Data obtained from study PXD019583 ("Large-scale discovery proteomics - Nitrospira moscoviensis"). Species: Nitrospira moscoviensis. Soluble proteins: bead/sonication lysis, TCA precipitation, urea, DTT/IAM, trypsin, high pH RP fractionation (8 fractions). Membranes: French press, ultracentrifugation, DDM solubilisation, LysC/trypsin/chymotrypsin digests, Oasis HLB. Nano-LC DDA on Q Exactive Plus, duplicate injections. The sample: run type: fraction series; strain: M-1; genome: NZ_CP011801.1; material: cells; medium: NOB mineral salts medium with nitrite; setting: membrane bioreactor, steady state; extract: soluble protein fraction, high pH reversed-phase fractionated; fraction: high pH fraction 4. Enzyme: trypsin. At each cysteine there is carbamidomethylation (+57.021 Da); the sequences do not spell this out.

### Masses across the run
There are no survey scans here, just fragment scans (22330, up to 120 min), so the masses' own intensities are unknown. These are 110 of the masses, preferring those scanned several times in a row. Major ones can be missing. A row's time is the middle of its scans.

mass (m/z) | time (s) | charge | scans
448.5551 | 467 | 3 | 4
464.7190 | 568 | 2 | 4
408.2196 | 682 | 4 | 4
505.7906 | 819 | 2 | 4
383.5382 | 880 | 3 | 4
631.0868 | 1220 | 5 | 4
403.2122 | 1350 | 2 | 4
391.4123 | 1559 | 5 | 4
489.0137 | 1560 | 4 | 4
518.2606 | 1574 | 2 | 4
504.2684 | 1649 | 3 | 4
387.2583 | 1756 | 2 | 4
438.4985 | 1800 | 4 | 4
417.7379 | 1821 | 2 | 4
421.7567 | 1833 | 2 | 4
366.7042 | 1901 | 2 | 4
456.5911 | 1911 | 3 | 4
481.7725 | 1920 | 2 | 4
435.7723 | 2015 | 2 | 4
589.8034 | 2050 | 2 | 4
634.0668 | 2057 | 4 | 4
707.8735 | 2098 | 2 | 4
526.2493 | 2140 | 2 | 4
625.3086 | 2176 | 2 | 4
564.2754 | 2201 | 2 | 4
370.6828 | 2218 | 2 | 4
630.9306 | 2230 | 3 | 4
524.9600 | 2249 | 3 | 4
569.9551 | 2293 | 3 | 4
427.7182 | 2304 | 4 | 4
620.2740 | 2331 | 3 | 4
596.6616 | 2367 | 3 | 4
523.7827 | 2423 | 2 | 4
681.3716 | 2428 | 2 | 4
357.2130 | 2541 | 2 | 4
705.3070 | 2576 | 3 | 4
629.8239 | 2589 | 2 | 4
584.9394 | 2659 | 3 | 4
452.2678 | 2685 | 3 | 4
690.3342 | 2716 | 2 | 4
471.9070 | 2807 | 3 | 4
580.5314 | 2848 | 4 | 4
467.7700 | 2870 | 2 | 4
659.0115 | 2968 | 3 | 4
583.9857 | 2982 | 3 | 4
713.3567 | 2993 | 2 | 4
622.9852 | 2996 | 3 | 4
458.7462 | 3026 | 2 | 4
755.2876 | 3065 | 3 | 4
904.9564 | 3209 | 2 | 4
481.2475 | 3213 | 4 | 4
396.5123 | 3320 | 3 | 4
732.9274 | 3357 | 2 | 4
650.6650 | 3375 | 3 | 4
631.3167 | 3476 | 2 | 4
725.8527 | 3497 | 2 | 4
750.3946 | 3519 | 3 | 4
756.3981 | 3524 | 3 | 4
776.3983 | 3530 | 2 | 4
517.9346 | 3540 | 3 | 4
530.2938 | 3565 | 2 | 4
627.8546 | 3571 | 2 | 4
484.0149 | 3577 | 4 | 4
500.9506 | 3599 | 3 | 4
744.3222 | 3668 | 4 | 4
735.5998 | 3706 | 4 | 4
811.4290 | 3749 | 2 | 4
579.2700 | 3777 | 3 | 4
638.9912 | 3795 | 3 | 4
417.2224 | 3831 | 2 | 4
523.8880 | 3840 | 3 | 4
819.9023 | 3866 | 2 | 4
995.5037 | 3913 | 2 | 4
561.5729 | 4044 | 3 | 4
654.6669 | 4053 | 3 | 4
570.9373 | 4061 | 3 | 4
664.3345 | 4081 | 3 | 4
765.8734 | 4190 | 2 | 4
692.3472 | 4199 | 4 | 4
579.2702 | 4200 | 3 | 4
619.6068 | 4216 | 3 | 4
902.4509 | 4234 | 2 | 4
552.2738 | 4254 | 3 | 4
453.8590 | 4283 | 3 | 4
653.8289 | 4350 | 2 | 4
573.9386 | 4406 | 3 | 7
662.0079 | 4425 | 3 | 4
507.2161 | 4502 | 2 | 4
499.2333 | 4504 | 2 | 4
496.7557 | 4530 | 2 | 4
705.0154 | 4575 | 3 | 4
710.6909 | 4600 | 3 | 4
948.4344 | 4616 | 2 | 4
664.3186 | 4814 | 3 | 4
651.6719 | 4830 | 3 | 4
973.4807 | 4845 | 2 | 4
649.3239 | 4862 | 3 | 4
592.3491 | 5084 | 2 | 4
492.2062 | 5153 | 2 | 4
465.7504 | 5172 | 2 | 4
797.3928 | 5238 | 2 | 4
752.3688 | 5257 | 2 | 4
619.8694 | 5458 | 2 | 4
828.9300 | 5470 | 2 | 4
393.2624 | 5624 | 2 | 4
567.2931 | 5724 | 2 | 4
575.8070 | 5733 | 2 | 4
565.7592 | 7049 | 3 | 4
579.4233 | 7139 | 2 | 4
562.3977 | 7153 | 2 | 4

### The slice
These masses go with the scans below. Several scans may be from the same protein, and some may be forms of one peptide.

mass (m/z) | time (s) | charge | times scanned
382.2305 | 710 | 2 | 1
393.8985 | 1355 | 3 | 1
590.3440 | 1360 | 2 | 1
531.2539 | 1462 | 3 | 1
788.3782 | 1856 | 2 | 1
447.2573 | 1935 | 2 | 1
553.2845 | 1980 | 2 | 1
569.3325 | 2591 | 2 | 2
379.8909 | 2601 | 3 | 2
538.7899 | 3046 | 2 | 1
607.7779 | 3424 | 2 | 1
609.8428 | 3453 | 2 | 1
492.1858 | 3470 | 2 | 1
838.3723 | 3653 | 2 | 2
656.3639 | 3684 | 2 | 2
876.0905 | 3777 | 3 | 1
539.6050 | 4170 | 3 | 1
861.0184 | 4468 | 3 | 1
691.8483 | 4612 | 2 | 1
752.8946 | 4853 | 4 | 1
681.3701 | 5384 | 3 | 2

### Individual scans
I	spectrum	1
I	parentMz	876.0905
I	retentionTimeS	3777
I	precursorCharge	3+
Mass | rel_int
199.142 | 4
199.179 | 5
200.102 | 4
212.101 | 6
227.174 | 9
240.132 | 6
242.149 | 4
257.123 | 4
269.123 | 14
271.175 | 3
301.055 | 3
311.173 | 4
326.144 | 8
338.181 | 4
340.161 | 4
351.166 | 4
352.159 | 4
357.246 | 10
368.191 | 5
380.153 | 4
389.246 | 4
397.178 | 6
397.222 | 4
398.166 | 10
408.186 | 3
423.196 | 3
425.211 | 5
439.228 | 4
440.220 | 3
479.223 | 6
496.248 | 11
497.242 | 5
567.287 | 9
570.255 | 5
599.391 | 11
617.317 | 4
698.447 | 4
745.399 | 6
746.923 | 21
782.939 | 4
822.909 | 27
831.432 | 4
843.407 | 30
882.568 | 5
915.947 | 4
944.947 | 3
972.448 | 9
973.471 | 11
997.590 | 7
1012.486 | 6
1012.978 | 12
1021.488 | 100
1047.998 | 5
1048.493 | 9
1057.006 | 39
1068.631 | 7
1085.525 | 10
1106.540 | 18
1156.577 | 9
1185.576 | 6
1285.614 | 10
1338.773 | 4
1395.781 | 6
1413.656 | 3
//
Sequence: GAQGTVAPGGGEPSMGEEIRPLTQMR (good, 90%)
From: Dihydrolipoamide acetyltransferase component of pyruvate dehydrogenase complex (NITMOv2_0058, A0A0K2G6E4)
Marked peaks: 745.399 = y6, 822.909 = y14^2, 915.947 = y16^2, 1021.488 = y19^2, 1057.006 = y20^2, 1106.540 = y21^2, 1185.576 = y23^2, 257.123 = b3, 1012.486 = y19-18^2, 1012.978 = y19-17^2, 1047.998 = y20-18^2, 1048.493 = y20-17^2, 397.178 = b5-18, 398.166 = b5-17, 496.248 = b6-18, 567.287 = b7-18, 200.102 = int(AQ), 212.101 = int(PGG), 269.123 = int(PGGG)

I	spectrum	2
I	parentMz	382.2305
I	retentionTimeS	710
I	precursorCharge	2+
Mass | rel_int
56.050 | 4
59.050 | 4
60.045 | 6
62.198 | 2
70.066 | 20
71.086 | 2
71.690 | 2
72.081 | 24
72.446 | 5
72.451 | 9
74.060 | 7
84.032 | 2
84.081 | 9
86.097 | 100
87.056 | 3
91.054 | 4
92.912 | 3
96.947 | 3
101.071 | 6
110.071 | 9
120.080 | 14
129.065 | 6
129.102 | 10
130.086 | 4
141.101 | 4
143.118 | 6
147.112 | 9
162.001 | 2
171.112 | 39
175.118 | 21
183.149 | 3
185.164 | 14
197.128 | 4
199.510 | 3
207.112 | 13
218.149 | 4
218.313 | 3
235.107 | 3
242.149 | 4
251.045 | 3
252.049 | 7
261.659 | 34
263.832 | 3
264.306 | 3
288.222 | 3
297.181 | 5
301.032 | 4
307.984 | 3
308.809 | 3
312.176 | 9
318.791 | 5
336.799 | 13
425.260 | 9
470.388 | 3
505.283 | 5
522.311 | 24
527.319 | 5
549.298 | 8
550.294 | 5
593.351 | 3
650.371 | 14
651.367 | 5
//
Sequence: LGAPLHR (firm, 99%)
From: S-methyl-5'-thioadenosine phosphorylase (mtnP, A0A0K2GHH8)
Marked peaks: 175.118 = y1, 312.176 = y2, 425.260 = y3, 522.311 = y4, 261.659 = y4^2, 593.351 = y5, 297.181 = y5^2, 650.371 = y6, 171.112 = b2, 242.149 = b3, 505.283 = y4-17, 143.118 = a2, 101.071 = int(GA-28), 129.065 = int(GA), 70.066 = imm(P), 86.097 = imm(L/I), 110.071 = imm(H)

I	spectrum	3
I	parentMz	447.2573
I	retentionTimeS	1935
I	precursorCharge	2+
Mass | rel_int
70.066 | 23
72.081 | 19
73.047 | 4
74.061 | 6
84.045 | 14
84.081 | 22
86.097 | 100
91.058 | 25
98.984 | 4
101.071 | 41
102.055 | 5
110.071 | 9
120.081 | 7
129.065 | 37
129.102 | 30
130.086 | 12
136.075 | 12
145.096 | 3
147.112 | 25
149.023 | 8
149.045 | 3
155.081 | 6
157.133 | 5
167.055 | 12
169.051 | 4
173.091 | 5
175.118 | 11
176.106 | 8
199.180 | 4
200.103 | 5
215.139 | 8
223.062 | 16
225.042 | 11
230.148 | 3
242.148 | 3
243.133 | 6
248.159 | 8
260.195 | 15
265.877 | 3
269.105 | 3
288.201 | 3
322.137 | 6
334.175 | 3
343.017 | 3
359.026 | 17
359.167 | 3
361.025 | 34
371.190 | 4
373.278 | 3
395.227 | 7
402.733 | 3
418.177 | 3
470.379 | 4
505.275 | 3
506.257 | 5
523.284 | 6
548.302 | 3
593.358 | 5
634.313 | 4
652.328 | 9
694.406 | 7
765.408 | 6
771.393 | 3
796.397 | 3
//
Sequence: AGATGYLLK (firm, 99%)
From: Transcriptional regulatory protein LiaR (liaR, A0A0K2G7I0)
Marked peaks: 147.112 = y1, 260.195 = y2, 373.278 = y3, 593.358 = y5, 694.406 = y6, 129.065 = b2, 200.103 = b3, 634.313 = b7, 129.102 = y1-18, 130.086 = y1-17, 402.733 = y8-18^2, 101.071 = a2, 322.137 = int(TGY), 334.175 = int(GYL), 74.061 = imm(T), 84.081 = imm(K-17), 86.097 = imm(L/I), 136.075 = imm(Y)
Another precursor seems to contribute: GALEQFTK (2+, m/z 447.24): 242.148 = b3, 248.159 = y2, 371.190 = b4, 395.227 = y3, 523.284 = y4, 652.328 = y5, 765.408 = y6

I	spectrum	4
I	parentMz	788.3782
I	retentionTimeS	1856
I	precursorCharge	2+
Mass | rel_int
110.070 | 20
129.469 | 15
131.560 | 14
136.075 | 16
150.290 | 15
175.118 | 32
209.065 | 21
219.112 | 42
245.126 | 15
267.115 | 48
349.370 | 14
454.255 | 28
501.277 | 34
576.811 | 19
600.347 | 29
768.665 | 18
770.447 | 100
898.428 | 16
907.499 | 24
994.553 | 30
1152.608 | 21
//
Sequence: YMEGTSHGIVSPAAR (firm, 99%)
From: Glycosyl transferase family 2 (NITMOv2_3513, A0A0K2GG31)
Marked peaks: 175.118 = y1, 501.277 = y5, 600.347 = y6, 770.447 = y8, 907.499 = y9, 454.255 = y9^2, 994.553 = y10, 1152.608 = y12, 576.811 = y12^2, 267.115 = a2, 110.070 = imm(H), 136.075 = imm(Y)

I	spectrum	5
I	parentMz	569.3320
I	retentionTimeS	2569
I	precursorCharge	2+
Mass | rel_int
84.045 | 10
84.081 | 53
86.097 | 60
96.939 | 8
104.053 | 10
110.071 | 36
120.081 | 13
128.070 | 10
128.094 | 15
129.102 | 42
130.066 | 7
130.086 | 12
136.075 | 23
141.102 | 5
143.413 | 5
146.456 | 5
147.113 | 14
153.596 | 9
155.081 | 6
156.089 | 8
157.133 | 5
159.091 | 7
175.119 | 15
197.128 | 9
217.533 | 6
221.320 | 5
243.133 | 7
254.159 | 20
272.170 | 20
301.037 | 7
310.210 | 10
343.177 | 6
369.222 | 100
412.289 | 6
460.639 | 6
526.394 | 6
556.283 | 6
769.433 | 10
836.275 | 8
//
Sequence: KGLIELDPRP (good, 90%)
From: Transcriptional regulatory protein LiaR (liaR, A0A0K2G7I0)
Marked peaks: 272.170 = y2, 369.222 = y3, 412.289 = b4, 769.433 = b7, 254.159 = y2-18, 84.045 = imm(E-18), 84.081 = imm(K-17), 86.097 = imm(L/I)

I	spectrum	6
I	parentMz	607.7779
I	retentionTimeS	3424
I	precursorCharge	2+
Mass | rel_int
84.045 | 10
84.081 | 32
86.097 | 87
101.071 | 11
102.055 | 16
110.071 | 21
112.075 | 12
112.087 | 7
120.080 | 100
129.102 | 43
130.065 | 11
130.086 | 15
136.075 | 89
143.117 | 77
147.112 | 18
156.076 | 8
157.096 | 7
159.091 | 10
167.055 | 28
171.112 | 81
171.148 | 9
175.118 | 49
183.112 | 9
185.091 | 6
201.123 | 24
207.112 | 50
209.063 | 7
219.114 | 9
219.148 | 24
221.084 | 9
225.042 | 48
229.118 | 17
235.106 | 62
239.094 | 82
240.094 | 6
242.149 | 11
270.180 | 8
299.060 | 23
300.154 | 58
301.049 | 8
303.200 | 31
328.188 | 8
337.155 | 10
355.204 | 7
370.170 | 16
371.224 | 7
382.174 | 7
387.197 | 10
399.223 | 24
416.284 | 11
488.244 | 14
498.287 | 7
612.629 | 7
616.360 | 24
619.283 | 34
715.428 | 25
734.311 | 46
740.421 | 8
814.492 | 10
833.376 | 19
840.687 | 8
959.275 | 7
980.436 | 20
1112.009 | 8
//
Sequence: YAFVDMTPDR (firm, 99%)
From: RRM domain-containing protein (NITMOv2_3975, A0A0K2GHL5)
Marked peaks: 175.118 = y1, 387.197 = y3, 488.244 = y4, 619.283 = y5, 734.311 = y6, 833.376 = y7, 980.436 = y8, 235.106 = b2, 382.174 = b3, 370.170 = y3-17, 207.112 = a2, 112.087 = imm(R-17), 120.080 = imm(F), 136.075 = imm(Y)

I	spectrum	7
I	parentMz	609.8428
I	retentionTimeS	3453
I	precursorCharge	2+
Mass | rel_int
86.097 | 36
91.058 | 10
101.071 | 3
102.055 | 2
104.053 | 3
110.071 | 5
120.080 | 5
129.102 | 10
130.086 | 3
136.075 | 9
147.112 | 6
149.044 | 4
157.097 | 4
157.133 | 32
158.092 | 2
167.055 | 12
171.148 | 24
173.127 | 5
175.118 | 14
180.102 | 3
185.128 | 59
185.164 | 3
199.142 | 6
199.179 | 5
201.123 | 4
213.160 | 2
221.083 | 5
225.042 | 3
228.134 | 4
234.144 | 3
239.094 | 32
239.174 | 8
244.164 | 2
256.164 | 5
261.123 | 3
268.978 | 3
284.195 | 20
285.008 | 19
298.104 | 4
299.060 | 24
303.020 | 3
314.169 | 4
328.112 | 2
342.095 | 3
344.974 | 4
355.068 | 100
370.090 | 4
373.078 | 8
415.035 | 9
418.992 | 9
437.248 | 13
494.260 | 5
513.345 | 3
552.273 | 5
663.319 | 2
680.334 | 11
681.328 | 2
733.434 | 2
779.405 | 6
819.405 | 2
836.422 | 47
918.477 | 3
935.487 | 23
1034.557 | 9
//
Sequence: ALVVGVQDYVR (firm, 99%)
From: Glutamine-dependent NAD(+) synthetase (nadE, A0A0K2G9R3)
Marked peaks: 175.118 = y1, 437.248 = y3, 552.273 = y4, 680.334 = y5, 779.405 = y6, 836.422 = y7, 935.487 = y8, 1034.557 = y9, 185.128 = b2, 284.195 = b3, 158.092 = y1-17, 157.133 = a2, 129.102 = int(VG-28), 157.097 = int(VG), 171.148 = int(VV-28), 185.164 = int(LV-28), 199.142 = int(VV), 213.160 = int(LV), 228.134 = int(VQ), 256.164 = int(VVG), 86.097 = imm(L/I), 101.071 = imm(Q), 136.075 = imm(Y)

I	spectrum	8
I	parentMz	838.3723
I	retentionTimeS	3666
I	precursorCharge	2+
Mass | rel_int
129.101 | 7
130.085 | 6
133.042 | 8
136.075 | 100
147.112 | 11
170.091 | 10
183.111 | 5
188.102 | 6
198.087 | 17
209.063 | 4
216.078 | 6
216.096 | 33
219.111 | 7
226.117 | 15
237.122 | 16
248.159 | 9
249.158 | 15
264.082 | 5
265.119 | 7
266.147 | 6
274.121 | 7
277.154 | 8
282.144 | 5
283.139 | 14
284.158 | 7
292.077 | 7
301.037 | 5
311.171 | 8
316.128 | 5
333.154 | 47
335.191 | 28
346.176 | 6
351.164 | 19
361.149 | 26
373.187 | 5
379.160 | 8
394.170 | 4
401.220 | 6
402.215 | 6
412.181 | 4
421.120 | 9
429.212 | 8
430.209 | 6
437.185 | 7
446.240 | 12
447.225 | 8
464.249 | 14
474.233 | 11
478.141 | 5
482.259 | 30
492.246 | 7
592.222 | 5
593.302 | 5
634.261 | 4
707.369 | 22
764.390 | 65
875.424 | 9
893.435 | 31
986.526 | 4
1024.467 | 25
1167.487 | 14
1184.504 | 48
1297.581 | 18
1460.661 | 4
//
Sequence: GGTYLCMEGPQFSTK (firm, 99%)
From: S-methyl-5'-thioadenosine phosphorylase (mtnP, A0A0K2GHH8)
Marked peaks: 147.112 = y1, 248.159 = y2, 335.191 = y3, 482.259 = y4, 707.369 = y6, 764.390 = y7, 893.435 = y8, 447.225 = y8^2, 1024.467 = y9, 1184.504 = y10, 1297.581 = y11, 1460.661 = y12, 216.096 = b3, 379.160 = b4, 492.246 = b5, 129.101 = y1-18, 130.085 = y1-17, 464.249 = y4-18, 875.424 = y8-18, 1167.487 = y10-17, 198.087 = b3-18, 361.149 = b4-18, 474.233 = b5-18, 634.261 = b6-18, 188.102 = a3, 351.164 = a4, 226.117 = int(PQ), 237.122 = int(TY-28), 249.158 = int(YL-28), 264.082 = int(CM-28), 265.119 = int(TY), 274.121 = int(LC), 277.154 = int(YL), 283.139 = int(GPQ), 292.077 = int(CM), 373.187 = int(PQF), 412.181 = int(EGPQ), 421.120 = int(CME), 430.209 = int(GPQF), 437.185 = int(YLC), 478.141 = int(CMEG), 133.042 = imm(C(cam)), 136.075 = imm(Y)

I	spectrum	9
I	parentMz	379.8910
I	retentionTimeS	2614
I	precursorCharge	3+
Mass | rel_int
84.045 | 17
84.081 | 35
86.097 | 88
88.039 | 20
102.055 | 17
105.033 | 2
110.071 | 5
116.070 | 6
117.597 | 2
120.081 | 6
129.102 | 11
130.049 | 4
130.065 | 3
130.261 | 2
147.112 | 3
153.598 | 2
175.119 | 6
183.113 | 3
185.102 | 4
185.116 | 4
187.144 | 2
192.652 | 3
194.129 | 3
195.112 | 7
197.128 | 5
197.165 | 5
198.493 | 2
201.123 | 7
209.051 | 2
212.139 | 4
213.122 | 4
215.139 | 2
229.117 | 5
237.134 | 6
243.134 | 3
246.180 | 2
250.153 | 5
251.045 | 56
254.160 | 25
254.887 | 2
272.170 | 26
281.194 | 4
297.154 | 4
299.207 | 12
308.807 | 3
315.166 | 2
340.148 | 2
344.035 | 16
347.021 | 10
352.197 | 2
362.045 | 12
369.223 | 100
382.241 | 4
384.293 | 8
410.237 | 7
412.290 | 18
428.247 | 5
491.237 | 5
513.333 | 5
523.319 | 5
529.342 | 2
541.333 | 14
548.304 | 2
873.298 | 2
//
The same neutral mass as scan 5, at another charge. The peaks in common include that scan's b4, y2 and y3.
Sequence: KGLIELDPRP (firm, 99%)
From: Transcriptional regulatory protein LiaR (liaR, A0A0K2G7I0)
Marked peaks: 116.070 = y1, 272.170 = y2, 369.223 = y3, 185.116 = y3^2, 299.207 = b3, 412.290 = b4, 541.333 = b5, 254.160 = y2-18, 352.197 = y3-17, 281.194 = b3-18, 523.319 = b5-18, 384.293 = a4, 201.123 = int(LD-28), 215.139 = int(IE-28), 229.117 = int(LD), 243.134 = int(IE), 84.045 = imm(E-18), 84.081 = imm(K-17), 86.097 = imm(L/I), 88.039 = imm(D), 102.055 = imm(E)

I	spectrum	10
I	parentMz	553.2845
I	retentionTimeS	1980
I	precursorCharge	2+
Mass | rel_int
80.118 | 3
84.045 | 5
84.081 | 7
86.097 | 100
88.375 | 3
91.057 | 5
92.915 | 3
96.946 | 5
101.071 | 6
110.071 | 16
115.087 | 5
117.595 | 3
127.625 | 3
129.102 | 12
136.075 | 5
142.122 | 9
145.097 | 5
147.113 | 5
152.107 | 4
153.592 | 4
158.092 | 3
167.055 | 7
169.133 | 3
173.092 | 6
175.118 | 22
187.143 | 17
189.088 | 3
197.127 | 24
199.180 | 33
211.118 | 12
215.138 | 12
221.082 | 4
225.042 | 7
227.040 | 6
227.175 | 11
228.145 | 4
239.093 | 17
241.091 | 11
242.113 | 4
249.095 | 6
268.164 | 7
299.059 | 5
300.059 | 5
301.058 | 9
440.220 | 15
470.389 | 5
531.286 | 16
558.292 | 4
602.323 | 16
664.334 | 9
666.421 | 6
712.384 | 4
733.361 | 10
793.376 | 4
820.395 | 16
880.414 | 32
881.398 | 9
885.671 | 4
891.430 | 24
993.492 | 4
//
Sequence: LTASMAGAVER (firm, 99%)
From: Glutamine-dependent NAD(+) synthetase (nadE, A0A0K2G9R3)
Marked peaks: 175.118 = y1, 531.286 = y5, 602.323 = y6, 733.361 = y7, 820.395 = y8, 891.430 = y9, 215.138 = b2, 158.092 = y1-17, 197.127 = b2-18, 268.164 = b3-18, 187.143 = a2, 145.097 = int(TA-28), 173.092 = int(TA), 84.045 = imm(E-18), 86.097 = imm(L/I)
Another precursor seems to contribute: ILSEYTQPR (2+, m/z 553.79): 227.175 = b2, 664.334 = y5, 793.376 = y6, 880.414 = y7, 993.492 = y8

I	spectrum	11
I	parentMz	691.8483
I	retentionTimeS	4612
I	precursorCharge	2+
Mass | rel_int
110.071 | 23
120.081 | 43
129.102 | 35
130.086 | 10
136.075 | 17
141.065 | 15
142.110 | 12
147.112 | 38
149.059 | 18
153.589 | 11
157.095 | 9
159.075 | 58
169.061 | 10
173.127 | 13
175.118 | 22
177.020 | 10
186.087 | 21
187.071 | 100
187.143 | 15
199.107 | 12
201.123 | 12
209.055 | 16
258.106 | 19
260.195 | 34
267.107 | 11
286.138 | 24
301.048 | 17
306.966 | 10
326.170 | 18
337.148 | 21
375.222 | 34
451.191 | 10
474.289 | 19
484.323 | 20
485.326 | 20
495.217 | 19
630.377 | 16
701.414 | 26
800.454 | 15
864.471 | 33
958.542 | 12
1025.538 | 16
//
Sequence: DAANFYAGVVDLK (firm, 99%)
From: 3-keto-disaccharide hydrolase domain-containing protein (NITMOv2_3573, A0A0K2GG87)
Marked peaks: 147.112 = y1, 260.195 = y2, 375.222 = y3, 474.289 = y4, 630.377 = y6, 701.414 = y7, 864.471 = y8, 187.071 = b2, 258.106 = b3, 129.102 = y1-18, 130.086 = y1-17, 169.061 = b2-18, 159.075 = a2, 157.095 = int(GV), 186.087 = int(AN), 120.081 = imm(F), 136.075 = imm(Y)

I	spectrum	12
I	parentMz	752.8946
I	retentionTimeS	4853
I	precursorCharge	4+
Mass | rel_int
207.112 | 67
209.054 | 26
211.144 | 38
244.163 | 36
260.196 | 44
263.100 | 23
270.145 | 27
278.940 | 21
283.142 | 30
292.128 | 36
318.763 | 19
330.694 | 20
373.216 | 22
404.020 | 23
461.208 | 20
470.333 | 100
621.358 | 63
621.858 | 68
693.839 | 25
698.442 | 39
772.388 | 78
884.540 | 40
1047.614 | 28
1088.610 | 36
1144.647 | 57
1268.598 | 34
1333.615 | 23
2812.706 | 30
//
Sequence: APTAELRPDQKDEDSLPPYSVLDPILK as its M+1 isotope (good, 90%)
From: Glutamine-dependent NAD(+) synthetase (nadE, A0A0K2G9R3)
Marked peaks: 260.196 = y2, 470.333 = y4, 698.442 = y6, 884.540 = y8, 1047.614 = y9, 1144.647 = y10, 621.358 = y11^2, 270.145 = b3, 621.858 = y11^2 M+1

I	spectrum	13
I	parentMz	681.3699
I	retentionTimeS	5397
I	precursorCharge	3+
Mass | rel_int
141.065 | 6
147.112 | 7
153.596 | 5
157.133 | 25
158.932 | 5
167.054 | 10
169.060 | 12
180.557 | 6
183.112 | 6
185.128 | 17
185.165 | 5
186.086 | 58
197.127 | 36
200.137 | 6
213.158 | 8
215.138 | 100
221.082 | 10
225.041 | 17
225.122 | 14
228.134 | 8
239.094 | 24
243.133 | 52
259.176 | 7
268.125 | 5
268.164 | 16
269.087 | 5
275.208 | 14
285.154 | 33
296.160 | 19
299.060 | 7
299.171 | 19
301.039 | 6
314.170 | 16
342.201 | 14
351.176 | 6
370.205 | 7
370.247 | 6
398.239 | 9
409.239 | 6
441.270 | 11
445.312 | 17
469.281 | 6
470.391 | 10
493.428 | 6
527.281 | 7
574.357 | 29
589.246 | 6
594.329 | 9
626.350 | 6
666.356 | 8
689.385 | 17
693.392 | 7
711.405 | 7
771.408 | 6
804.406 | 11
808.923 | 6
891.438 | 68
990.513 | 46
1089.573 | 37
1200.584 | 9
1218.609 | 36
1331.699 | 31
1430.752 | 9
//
Sequence: ELALGQVLEVVSDDEGIKK (firm, 99%)
From: Putative Sulfurtransferase TusA (NITMOv2_4517, A0A0K2GIX5)
Marked peaks: 147.112 = y1, 275.208 = y2, 445.312 = y4, 574.357 = y5, 689.385 = y6, 804.406 = y7, 891.438 = y8, 990.513 = y9, 1089.573 = y10, 1218.609 = y11, 1331.699 = y12, 666.356 = y12^2, 1430.752 = y13, 243.133 = b2, 314.170 = b3, 711.405 = b7, 771.408 = y14-17^2, 225.122 = b2-18, 296.160 = b3-18, 409.239 = b4-18, 594.329 = b6-18, 693.392 = b7-18, 215.138 = a2, 157.133 = int(LA-28), 185.128 = int(LA), 185.165 = int(VL-28), 186.086 = int(GQ), 200.137 = int(QV-28), 213.158 = int(VL), 228.134 = int(QV), 285.154 = int(GQV), 299.171 = int(LGQ), 342.201 = int(VLE), 370.205 = int(ALGQ), 398.239 = int(LGQV), 441.270 = int(VLEV)

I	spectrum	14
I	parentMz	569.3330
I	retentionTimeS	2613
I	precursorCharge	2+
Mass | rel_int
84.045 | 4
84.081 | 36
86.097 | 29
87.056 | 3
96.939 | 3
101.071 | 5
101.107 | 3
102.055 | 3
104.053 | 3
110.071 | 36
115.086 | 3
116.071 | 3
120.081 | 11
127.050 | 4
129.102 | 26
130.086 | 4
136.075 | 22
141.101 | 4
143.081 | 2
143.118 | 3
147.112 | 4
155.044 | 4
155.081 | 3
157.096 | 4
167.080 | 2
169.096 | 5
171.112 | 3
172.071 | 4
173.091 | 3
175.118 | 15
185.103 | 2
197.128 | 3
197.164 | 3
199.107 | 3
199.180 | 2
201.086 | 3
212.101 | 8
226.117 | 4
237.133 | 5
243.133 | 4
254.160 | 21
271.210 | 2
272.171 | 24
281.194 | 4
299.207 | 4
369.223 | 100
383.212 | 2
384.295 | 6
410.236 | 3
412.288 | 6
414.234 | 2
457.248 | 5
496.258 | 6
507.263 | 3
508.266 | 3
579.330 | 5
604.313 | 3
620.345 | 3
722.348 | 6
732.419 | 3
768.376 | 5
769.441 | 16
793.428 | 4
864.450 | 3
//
The same neutral mass as scan 9, in a different charge state and at about the same time. Recurring here: scan 9's b3, b4, y1, y2 and y3.
Sequence: KGLIELDPRP (firm, 99%)
From: Transcriptional regulatory protein LiaR (liaR, A0A0K2G7I0)
Marked peaks: 116.071 = y1, 272.171 = y2, 369.223 = y3, 299.207 = b3, 412.288 = b4, 769.441 = b7, 254.160 = y2-18, 169.096 = b2-17, 281.194 = b3-18, 101.107 = a1, 271.210 = a3, 384.295 = a4, 84.045 = imm(E-18), 84.081 = imm(K-17), 86.097 = imm(L/I), 102.055 = imm(E)

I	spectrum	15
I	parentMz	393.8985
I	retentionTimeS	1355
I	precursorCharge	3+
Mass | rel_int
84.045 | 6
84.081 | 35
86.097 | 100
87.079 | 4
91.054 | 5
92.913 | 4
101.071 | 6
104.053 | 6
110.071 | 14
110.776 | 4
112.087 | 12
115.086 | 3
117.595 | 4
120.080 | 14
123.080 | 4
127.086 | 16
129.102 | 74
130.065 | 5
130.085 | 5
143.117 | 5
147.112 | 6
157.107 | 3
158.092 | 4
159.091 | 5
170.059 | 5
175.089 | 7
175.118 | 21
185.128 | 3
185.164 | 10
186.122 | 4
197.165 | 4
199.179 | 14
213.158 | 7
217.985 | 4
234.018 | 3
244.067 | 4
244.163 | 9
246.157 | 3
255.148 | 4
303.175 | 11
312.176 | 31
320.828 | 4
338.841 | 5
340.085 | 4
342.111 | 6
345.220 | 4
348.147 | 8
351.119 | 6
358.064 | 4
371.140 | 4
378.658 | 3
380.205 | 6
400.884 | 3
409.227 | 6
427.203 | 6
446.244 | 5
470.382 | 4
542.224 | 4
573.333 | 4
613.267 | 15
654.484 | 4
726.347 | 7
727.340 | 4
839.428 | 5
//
Sequence: IKVLIADDHR (firm, 98%)
From: Transcriptional regulatory protein LiaR (liaR, A0A0K2G7I0)
Marked peaks: 175.118 = y1, 312.176 = y2, 427.203 = y3, 542.224 = y4, 613.267 = y5, 726.347 = y6, 839.428 = y7, 157.107 = y1-18, 158.092 = y1-17, 84.081 = imm(K-17), 86.097 = imm(L/I), 110.071 = imm(H), 112.087 = imm(R-17)

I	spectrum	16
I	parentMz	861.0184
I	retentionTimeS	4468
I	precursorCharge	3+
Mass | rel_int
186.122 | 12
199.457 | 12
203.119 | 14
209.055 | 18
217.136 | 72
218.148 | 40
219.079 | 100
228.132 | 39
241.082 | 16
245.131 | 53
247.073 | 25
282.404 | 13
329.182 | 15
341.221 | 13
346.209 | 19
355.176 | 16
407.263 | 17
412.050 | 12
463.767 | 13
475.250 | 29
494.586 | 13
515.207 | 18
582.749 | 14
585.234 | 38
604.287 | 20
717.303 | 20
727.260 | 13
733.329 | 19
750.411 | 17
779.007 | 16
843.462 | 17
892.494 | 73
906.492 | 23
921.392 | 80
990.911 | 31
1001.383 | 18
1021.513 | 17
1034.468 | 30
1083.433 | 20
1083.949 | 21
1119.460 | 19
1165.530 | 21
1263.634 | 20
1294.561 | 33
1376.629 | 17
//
Sequence: DMPAWCETTGHEMLGMEEEQAK as its M+1 isotope (firm, 99%)
From: Putative Sulfurtransferase TusA (NITMOv2_4517, A0A0K2GIX5)
Marked peaks: 218.148 = y2, 346.209 = y3, 475.250 = y4, 604.287 = y5, 733.329 = y6, 921.392 = y8, 1034.468 = y9, 1165.530 = y10, 1294.561 = y11, 1083.433 = y18^2, 247.073 = b2, 329.182 = y3-17, 219.079 = a2, 355.176 = int(PAW)

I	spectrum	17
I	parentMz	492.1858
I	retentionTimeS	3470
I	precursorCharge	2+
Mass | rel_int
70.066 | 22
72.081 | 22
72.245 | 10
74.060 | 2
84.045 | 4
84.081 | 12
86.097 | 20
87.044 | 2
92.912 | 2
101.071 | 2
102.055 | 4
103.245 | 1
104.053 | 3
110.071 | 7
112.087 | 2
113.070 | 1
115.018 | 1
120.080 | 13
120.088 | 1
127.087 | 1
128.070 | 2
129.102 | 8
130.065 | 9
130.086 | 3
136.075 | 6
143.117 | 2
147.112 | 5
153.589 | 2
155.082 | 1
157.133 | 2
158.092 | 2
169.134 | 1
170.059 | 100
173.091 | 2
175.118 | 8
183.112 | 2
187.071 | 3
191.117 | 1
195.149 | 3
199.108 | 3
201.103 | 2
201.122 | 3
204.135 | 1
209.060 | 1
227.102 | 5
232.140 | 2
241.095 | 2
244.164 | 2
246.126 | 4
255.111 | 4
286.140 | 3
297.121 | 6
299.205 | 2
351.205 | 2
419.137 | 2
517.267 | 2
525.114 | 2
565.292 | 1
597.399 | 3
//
Sequence: none found

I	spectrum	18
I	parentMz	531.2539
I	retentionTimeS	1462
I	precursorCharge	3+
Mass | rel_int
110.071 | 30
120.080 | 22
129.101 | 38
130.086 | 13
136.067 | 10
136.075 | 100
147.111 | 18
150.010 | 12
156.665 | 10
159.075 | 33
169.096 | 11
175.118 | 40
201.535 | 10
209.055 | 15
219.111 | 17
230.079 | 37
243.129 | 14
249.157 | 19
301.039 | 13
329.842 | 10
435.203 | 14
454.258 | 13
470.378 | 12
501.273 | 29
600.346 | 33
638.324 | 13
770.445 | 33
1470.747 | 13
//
Relative to scan 4, the neutral mass is about 16.00 Da heavier. The peaks in common include that scan's y1, y5, y6, y8 and y9^2.
Sequence: YM(+15.99)EGTSHGIVSPAAR (good, 90%)
From: Glycosyl transferase family 2 (NITMOv2_3513, A0A0K2GG31)
Marked peaks: 175.118 = y1, 501.273 = y5, 600.346 = y6, 770.445 = y8, 454.258 = y9^2, 159.075 = int(GT), 169.096 = int(PA), 110.071 = imm(H), 136.075 = imm(Y)

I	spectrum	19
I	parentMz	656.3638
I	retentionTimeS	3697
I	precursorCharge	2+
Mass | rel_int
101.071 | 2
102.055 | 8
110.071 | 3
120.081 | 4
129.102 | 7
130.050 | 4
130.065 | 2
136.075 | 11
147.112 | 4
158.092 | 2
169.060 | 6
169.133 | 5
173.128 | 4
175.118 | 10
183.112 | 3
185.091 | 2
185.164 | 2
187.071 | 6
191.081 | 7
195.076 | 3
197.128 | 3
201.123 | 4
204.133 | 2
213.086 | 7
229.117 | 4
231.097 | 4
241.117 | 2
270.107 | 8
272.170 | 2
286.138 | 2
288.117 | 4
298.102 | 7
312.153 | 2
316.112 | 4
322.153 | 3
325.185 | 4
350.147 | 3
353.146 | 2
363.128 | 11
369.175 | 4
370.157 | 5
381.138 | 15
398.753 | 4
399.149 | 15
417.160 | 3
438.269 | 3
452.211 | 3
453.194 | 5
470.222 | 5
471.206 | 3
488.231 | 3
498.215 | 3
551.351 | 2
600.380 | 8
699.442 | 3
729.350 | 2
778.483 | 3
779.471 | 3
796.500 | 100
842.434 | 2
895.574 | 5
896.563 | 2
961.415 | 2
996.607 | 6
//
Sequence: EGETVPVGALLAR (firm, 99%)
From: Dihydrolipoamide acetyltransferase component of pyruvate dehydrogenase complex (NITMOv2_0058, A0A0K2G6E4)
Marked peaks: 175.118 = y1, 600.380 = y6, 699.442 = y7, 796.500 = y8, 398.753 = y8^2, 895.574 = y9, 996.607 = y10, 187.071 = b2, 316.112 = b3, 417.160 = b4, 158.092 = y1-17, 779.471 = y8-17, 169.060 = b2-18, 298.102 = b3-18, 399.149 = b4-18, 498.215 = b5-18, 102.055 = a1, 288.117 = a3, 169.133 = int(VP-28), 173.128 = int(TV-28), 183.112 = int(TV-18), 197.128 = int(VP), 201.123 = int(TV), 213.086 = int(ET-18), 231.097 = int(ET), 325.185 = int(PVGA), 438.269 = int(PVGAL), 551.351 = int(PVGALL)

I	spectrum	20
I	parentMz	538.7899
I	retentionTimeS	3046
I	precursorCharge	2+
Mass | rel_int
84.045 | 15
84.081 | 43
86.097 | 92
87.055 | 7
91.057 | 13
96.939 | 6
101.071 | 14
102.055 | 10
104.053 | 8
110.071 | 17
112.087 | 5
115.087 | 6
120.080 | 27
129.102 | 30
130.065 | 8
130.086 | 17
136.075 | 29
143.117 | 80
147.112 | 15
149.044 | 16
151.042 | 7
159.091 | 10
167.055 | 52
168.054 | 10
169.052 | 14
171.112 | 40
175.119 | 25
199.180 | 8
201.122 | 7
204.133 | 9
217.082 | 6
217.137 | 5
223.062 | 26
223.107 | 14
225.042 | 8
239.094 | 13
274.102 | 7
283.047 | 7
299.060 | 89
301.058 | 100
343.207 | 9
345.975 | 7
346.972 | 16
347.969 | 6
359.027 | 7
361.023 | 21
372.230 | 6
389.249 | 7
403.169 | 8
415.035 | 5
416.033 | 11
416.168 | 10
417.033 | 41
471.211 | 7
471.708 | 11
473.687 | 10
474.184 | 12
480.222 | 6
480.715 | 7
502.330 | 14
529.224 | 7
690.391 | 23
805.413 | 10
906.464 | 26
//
Sequence: AVTDGMITLR (firm, 99%)
From: General secretion pathway protein E (gspE, A0A0K2GFM8)
Marked peaks: 175.119 = y1, 389.249 = y3, 502.330 = y4, 690.391 = y6, 805.413 = y7, 906.464 = y8, 171.112 = b2, 143.117 = a2, 274.102 = int(TDG), 86.097 = imm(L/I), 104.053 = imm(M), 112.087 = imm(R-17)

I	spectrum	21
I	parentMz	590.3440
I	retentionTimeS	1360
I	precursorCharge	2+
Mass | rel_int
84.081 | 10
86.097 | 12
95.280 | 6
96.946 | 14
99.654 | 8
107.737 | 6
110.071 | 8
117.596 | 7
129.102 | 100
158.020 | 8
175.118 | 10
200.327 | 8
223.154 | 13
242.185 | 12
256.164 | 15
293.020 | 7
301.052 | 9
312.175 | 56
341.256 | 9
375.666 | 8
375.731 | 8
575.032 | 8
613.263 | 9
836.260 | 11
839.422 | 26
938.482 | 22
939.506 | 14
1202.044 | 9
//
The same neutral mass as scan 15, in a different charge state and at about the same time. Shared peaks include that scan's y1, y2, y5 and y7.
Sequence: IKVLIADDHR (firm, 98%)
From: Transcriptional regulatory protein LiaR (liaR, A0A0K2G7I0)
Marked peaks: 175.118 = y1, 312.175 = y2, 613.263 = y5, 839.422 = y7, 938.482 = y8, 242.185 = b2, 341.256 = b3, 84.081 = imm(K-17), 86.097 = imm(L/I), 110.071 = imm(H)

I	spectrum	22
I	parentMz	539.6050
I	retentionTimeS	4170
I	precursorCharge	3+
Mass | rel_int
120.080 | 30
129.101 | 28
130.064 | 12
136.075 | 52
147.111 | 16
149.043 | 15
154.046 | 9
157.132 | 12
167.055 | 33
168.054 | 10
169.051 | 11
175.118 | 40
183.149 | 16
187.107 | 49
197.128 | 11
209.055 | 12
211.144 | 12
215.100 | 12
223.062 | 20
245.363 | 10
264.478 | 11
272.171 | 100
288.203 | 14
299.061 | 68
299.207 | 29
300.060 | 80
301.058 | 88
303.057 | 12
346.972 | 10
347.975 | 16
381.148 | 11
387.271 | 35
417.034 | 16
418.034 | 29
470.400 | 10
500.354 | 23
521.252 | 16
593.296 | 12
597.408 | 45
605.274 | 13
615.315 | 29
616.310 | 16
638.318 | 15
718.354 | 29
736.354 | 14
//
Sequence: unknown

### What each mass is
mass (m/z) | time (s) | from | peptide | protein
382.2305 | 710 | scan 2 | LGAPLHR | mtnP
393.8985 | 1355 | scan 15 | IKVLIADDHR | liaR
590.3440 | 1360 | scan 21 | IKVLIADDHR | liaR
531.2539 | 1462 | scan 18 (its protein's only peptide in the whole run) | YM(+15.99)EGTSHGIVSPAAR | Glycosyl transferase family 2 (A0A0K2GG31) (rests on one peptide)
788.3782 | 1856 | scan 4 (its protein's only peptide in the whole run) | YMEGTSHGIVSPAAR | Glycosyl transferase family 2 (A0A0K2GG31) (rests on one peptide)
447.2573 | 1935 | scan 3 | AGATGYLLK | liaR
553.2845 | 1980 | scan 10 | LTASMAGAVER | nadE
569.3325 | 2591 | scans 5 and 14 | KGLIELDPRP | liaR
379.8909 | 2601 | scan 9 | KGLIELDPRP | liaR
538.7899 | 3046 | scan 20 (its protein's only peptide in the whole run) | AVTDGMITLR | gspE (rests on one peptide)
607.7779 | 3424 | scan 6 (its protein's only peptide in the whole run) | YAFVDMTPDR | RRM domain-containing protein (A0A0K2GHL5) (rests on one peptide)
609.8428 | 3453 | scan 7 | ALVVGVQDYVR | nadE
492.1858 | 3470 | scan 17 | unknown | -
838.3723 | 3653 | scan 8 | GGTYLCMEGPQFSTK | mtnP
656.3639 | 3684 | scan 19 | EGETVPVGALLAR | Dihydrolipoamide acetyltransferase component of pyruvate dehydrogenase complex (A0A0K2G6E4)
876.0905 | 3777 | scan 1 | GAQGTVAPGGGEPSMGEEIRPLTQMR | Dihydrolipoamide acetyltransferase component of pyruvate dehydrogenase complex (A0A0K2G6E4)
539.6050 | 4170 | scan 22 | unknown | -
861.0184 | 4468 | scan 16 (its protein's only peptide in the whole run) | DMPAWCETTGHEMLGMEEEQAK as its M+1 isotope | Putative Sulfurtransferase TusA (A0A0K2GIX5) (rests on one peptide)
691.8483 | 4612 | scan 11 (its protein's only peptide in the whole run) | DAANFYAGVVDLK | 3-keto-disaccharide hydrolase domain-containing protein (A0A0K2GG87) (rests on one peptide)
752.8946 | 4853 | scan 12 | APTAELRPDQKDEDSLPPYSVLDPILK as its M+1 isotope | nadE
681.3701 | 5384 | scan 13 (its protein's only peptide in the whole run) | ELALGQVLEVVSDDEGIKK | Putative Sulfurtransferase TusA (A0A0K2GIX5) (rests on one peptide)

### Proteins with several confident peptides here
- Scans 1 and 19: 2 peptides of Dihydrolipoamide acetyltransferase component of pyruvate dehydrogenase complex (NITMOv2_0058, A0A0K2G6E4). These scans cover residues 87-99 and 170-195 of its 404 residues.
- Scans 2 and 8: 2 peptides of S-methyl-5'-thioadenosine phosphorylase (mtnP, A0A0K2GHH8). These scans cover residues 154-175 of its 299 residues.
- Scans 3, 5, 9, 14, 15 and 21: 3 peptides of Transcriptional regulatory protein LiaR (liaR, A0A0K2G7I0). These scans cover residues 4-13, 98-106 and 214-223 of its 223 residues.
- Scans 7, 10 and 12: 3 peptides of Glutamine-dependent NAD(+) synthetase (nadE, A0A0K2G9R3). These scans cover residues 276-286, 318-328 and 501-527 of its 590 residues.
- Scans 13 and 16: 2 peptides of Putative Sulfurtransferase TusA (NITMOv2_4517, A0A0K2GIX5). These scans cover residues 28-68 of its 81 residues.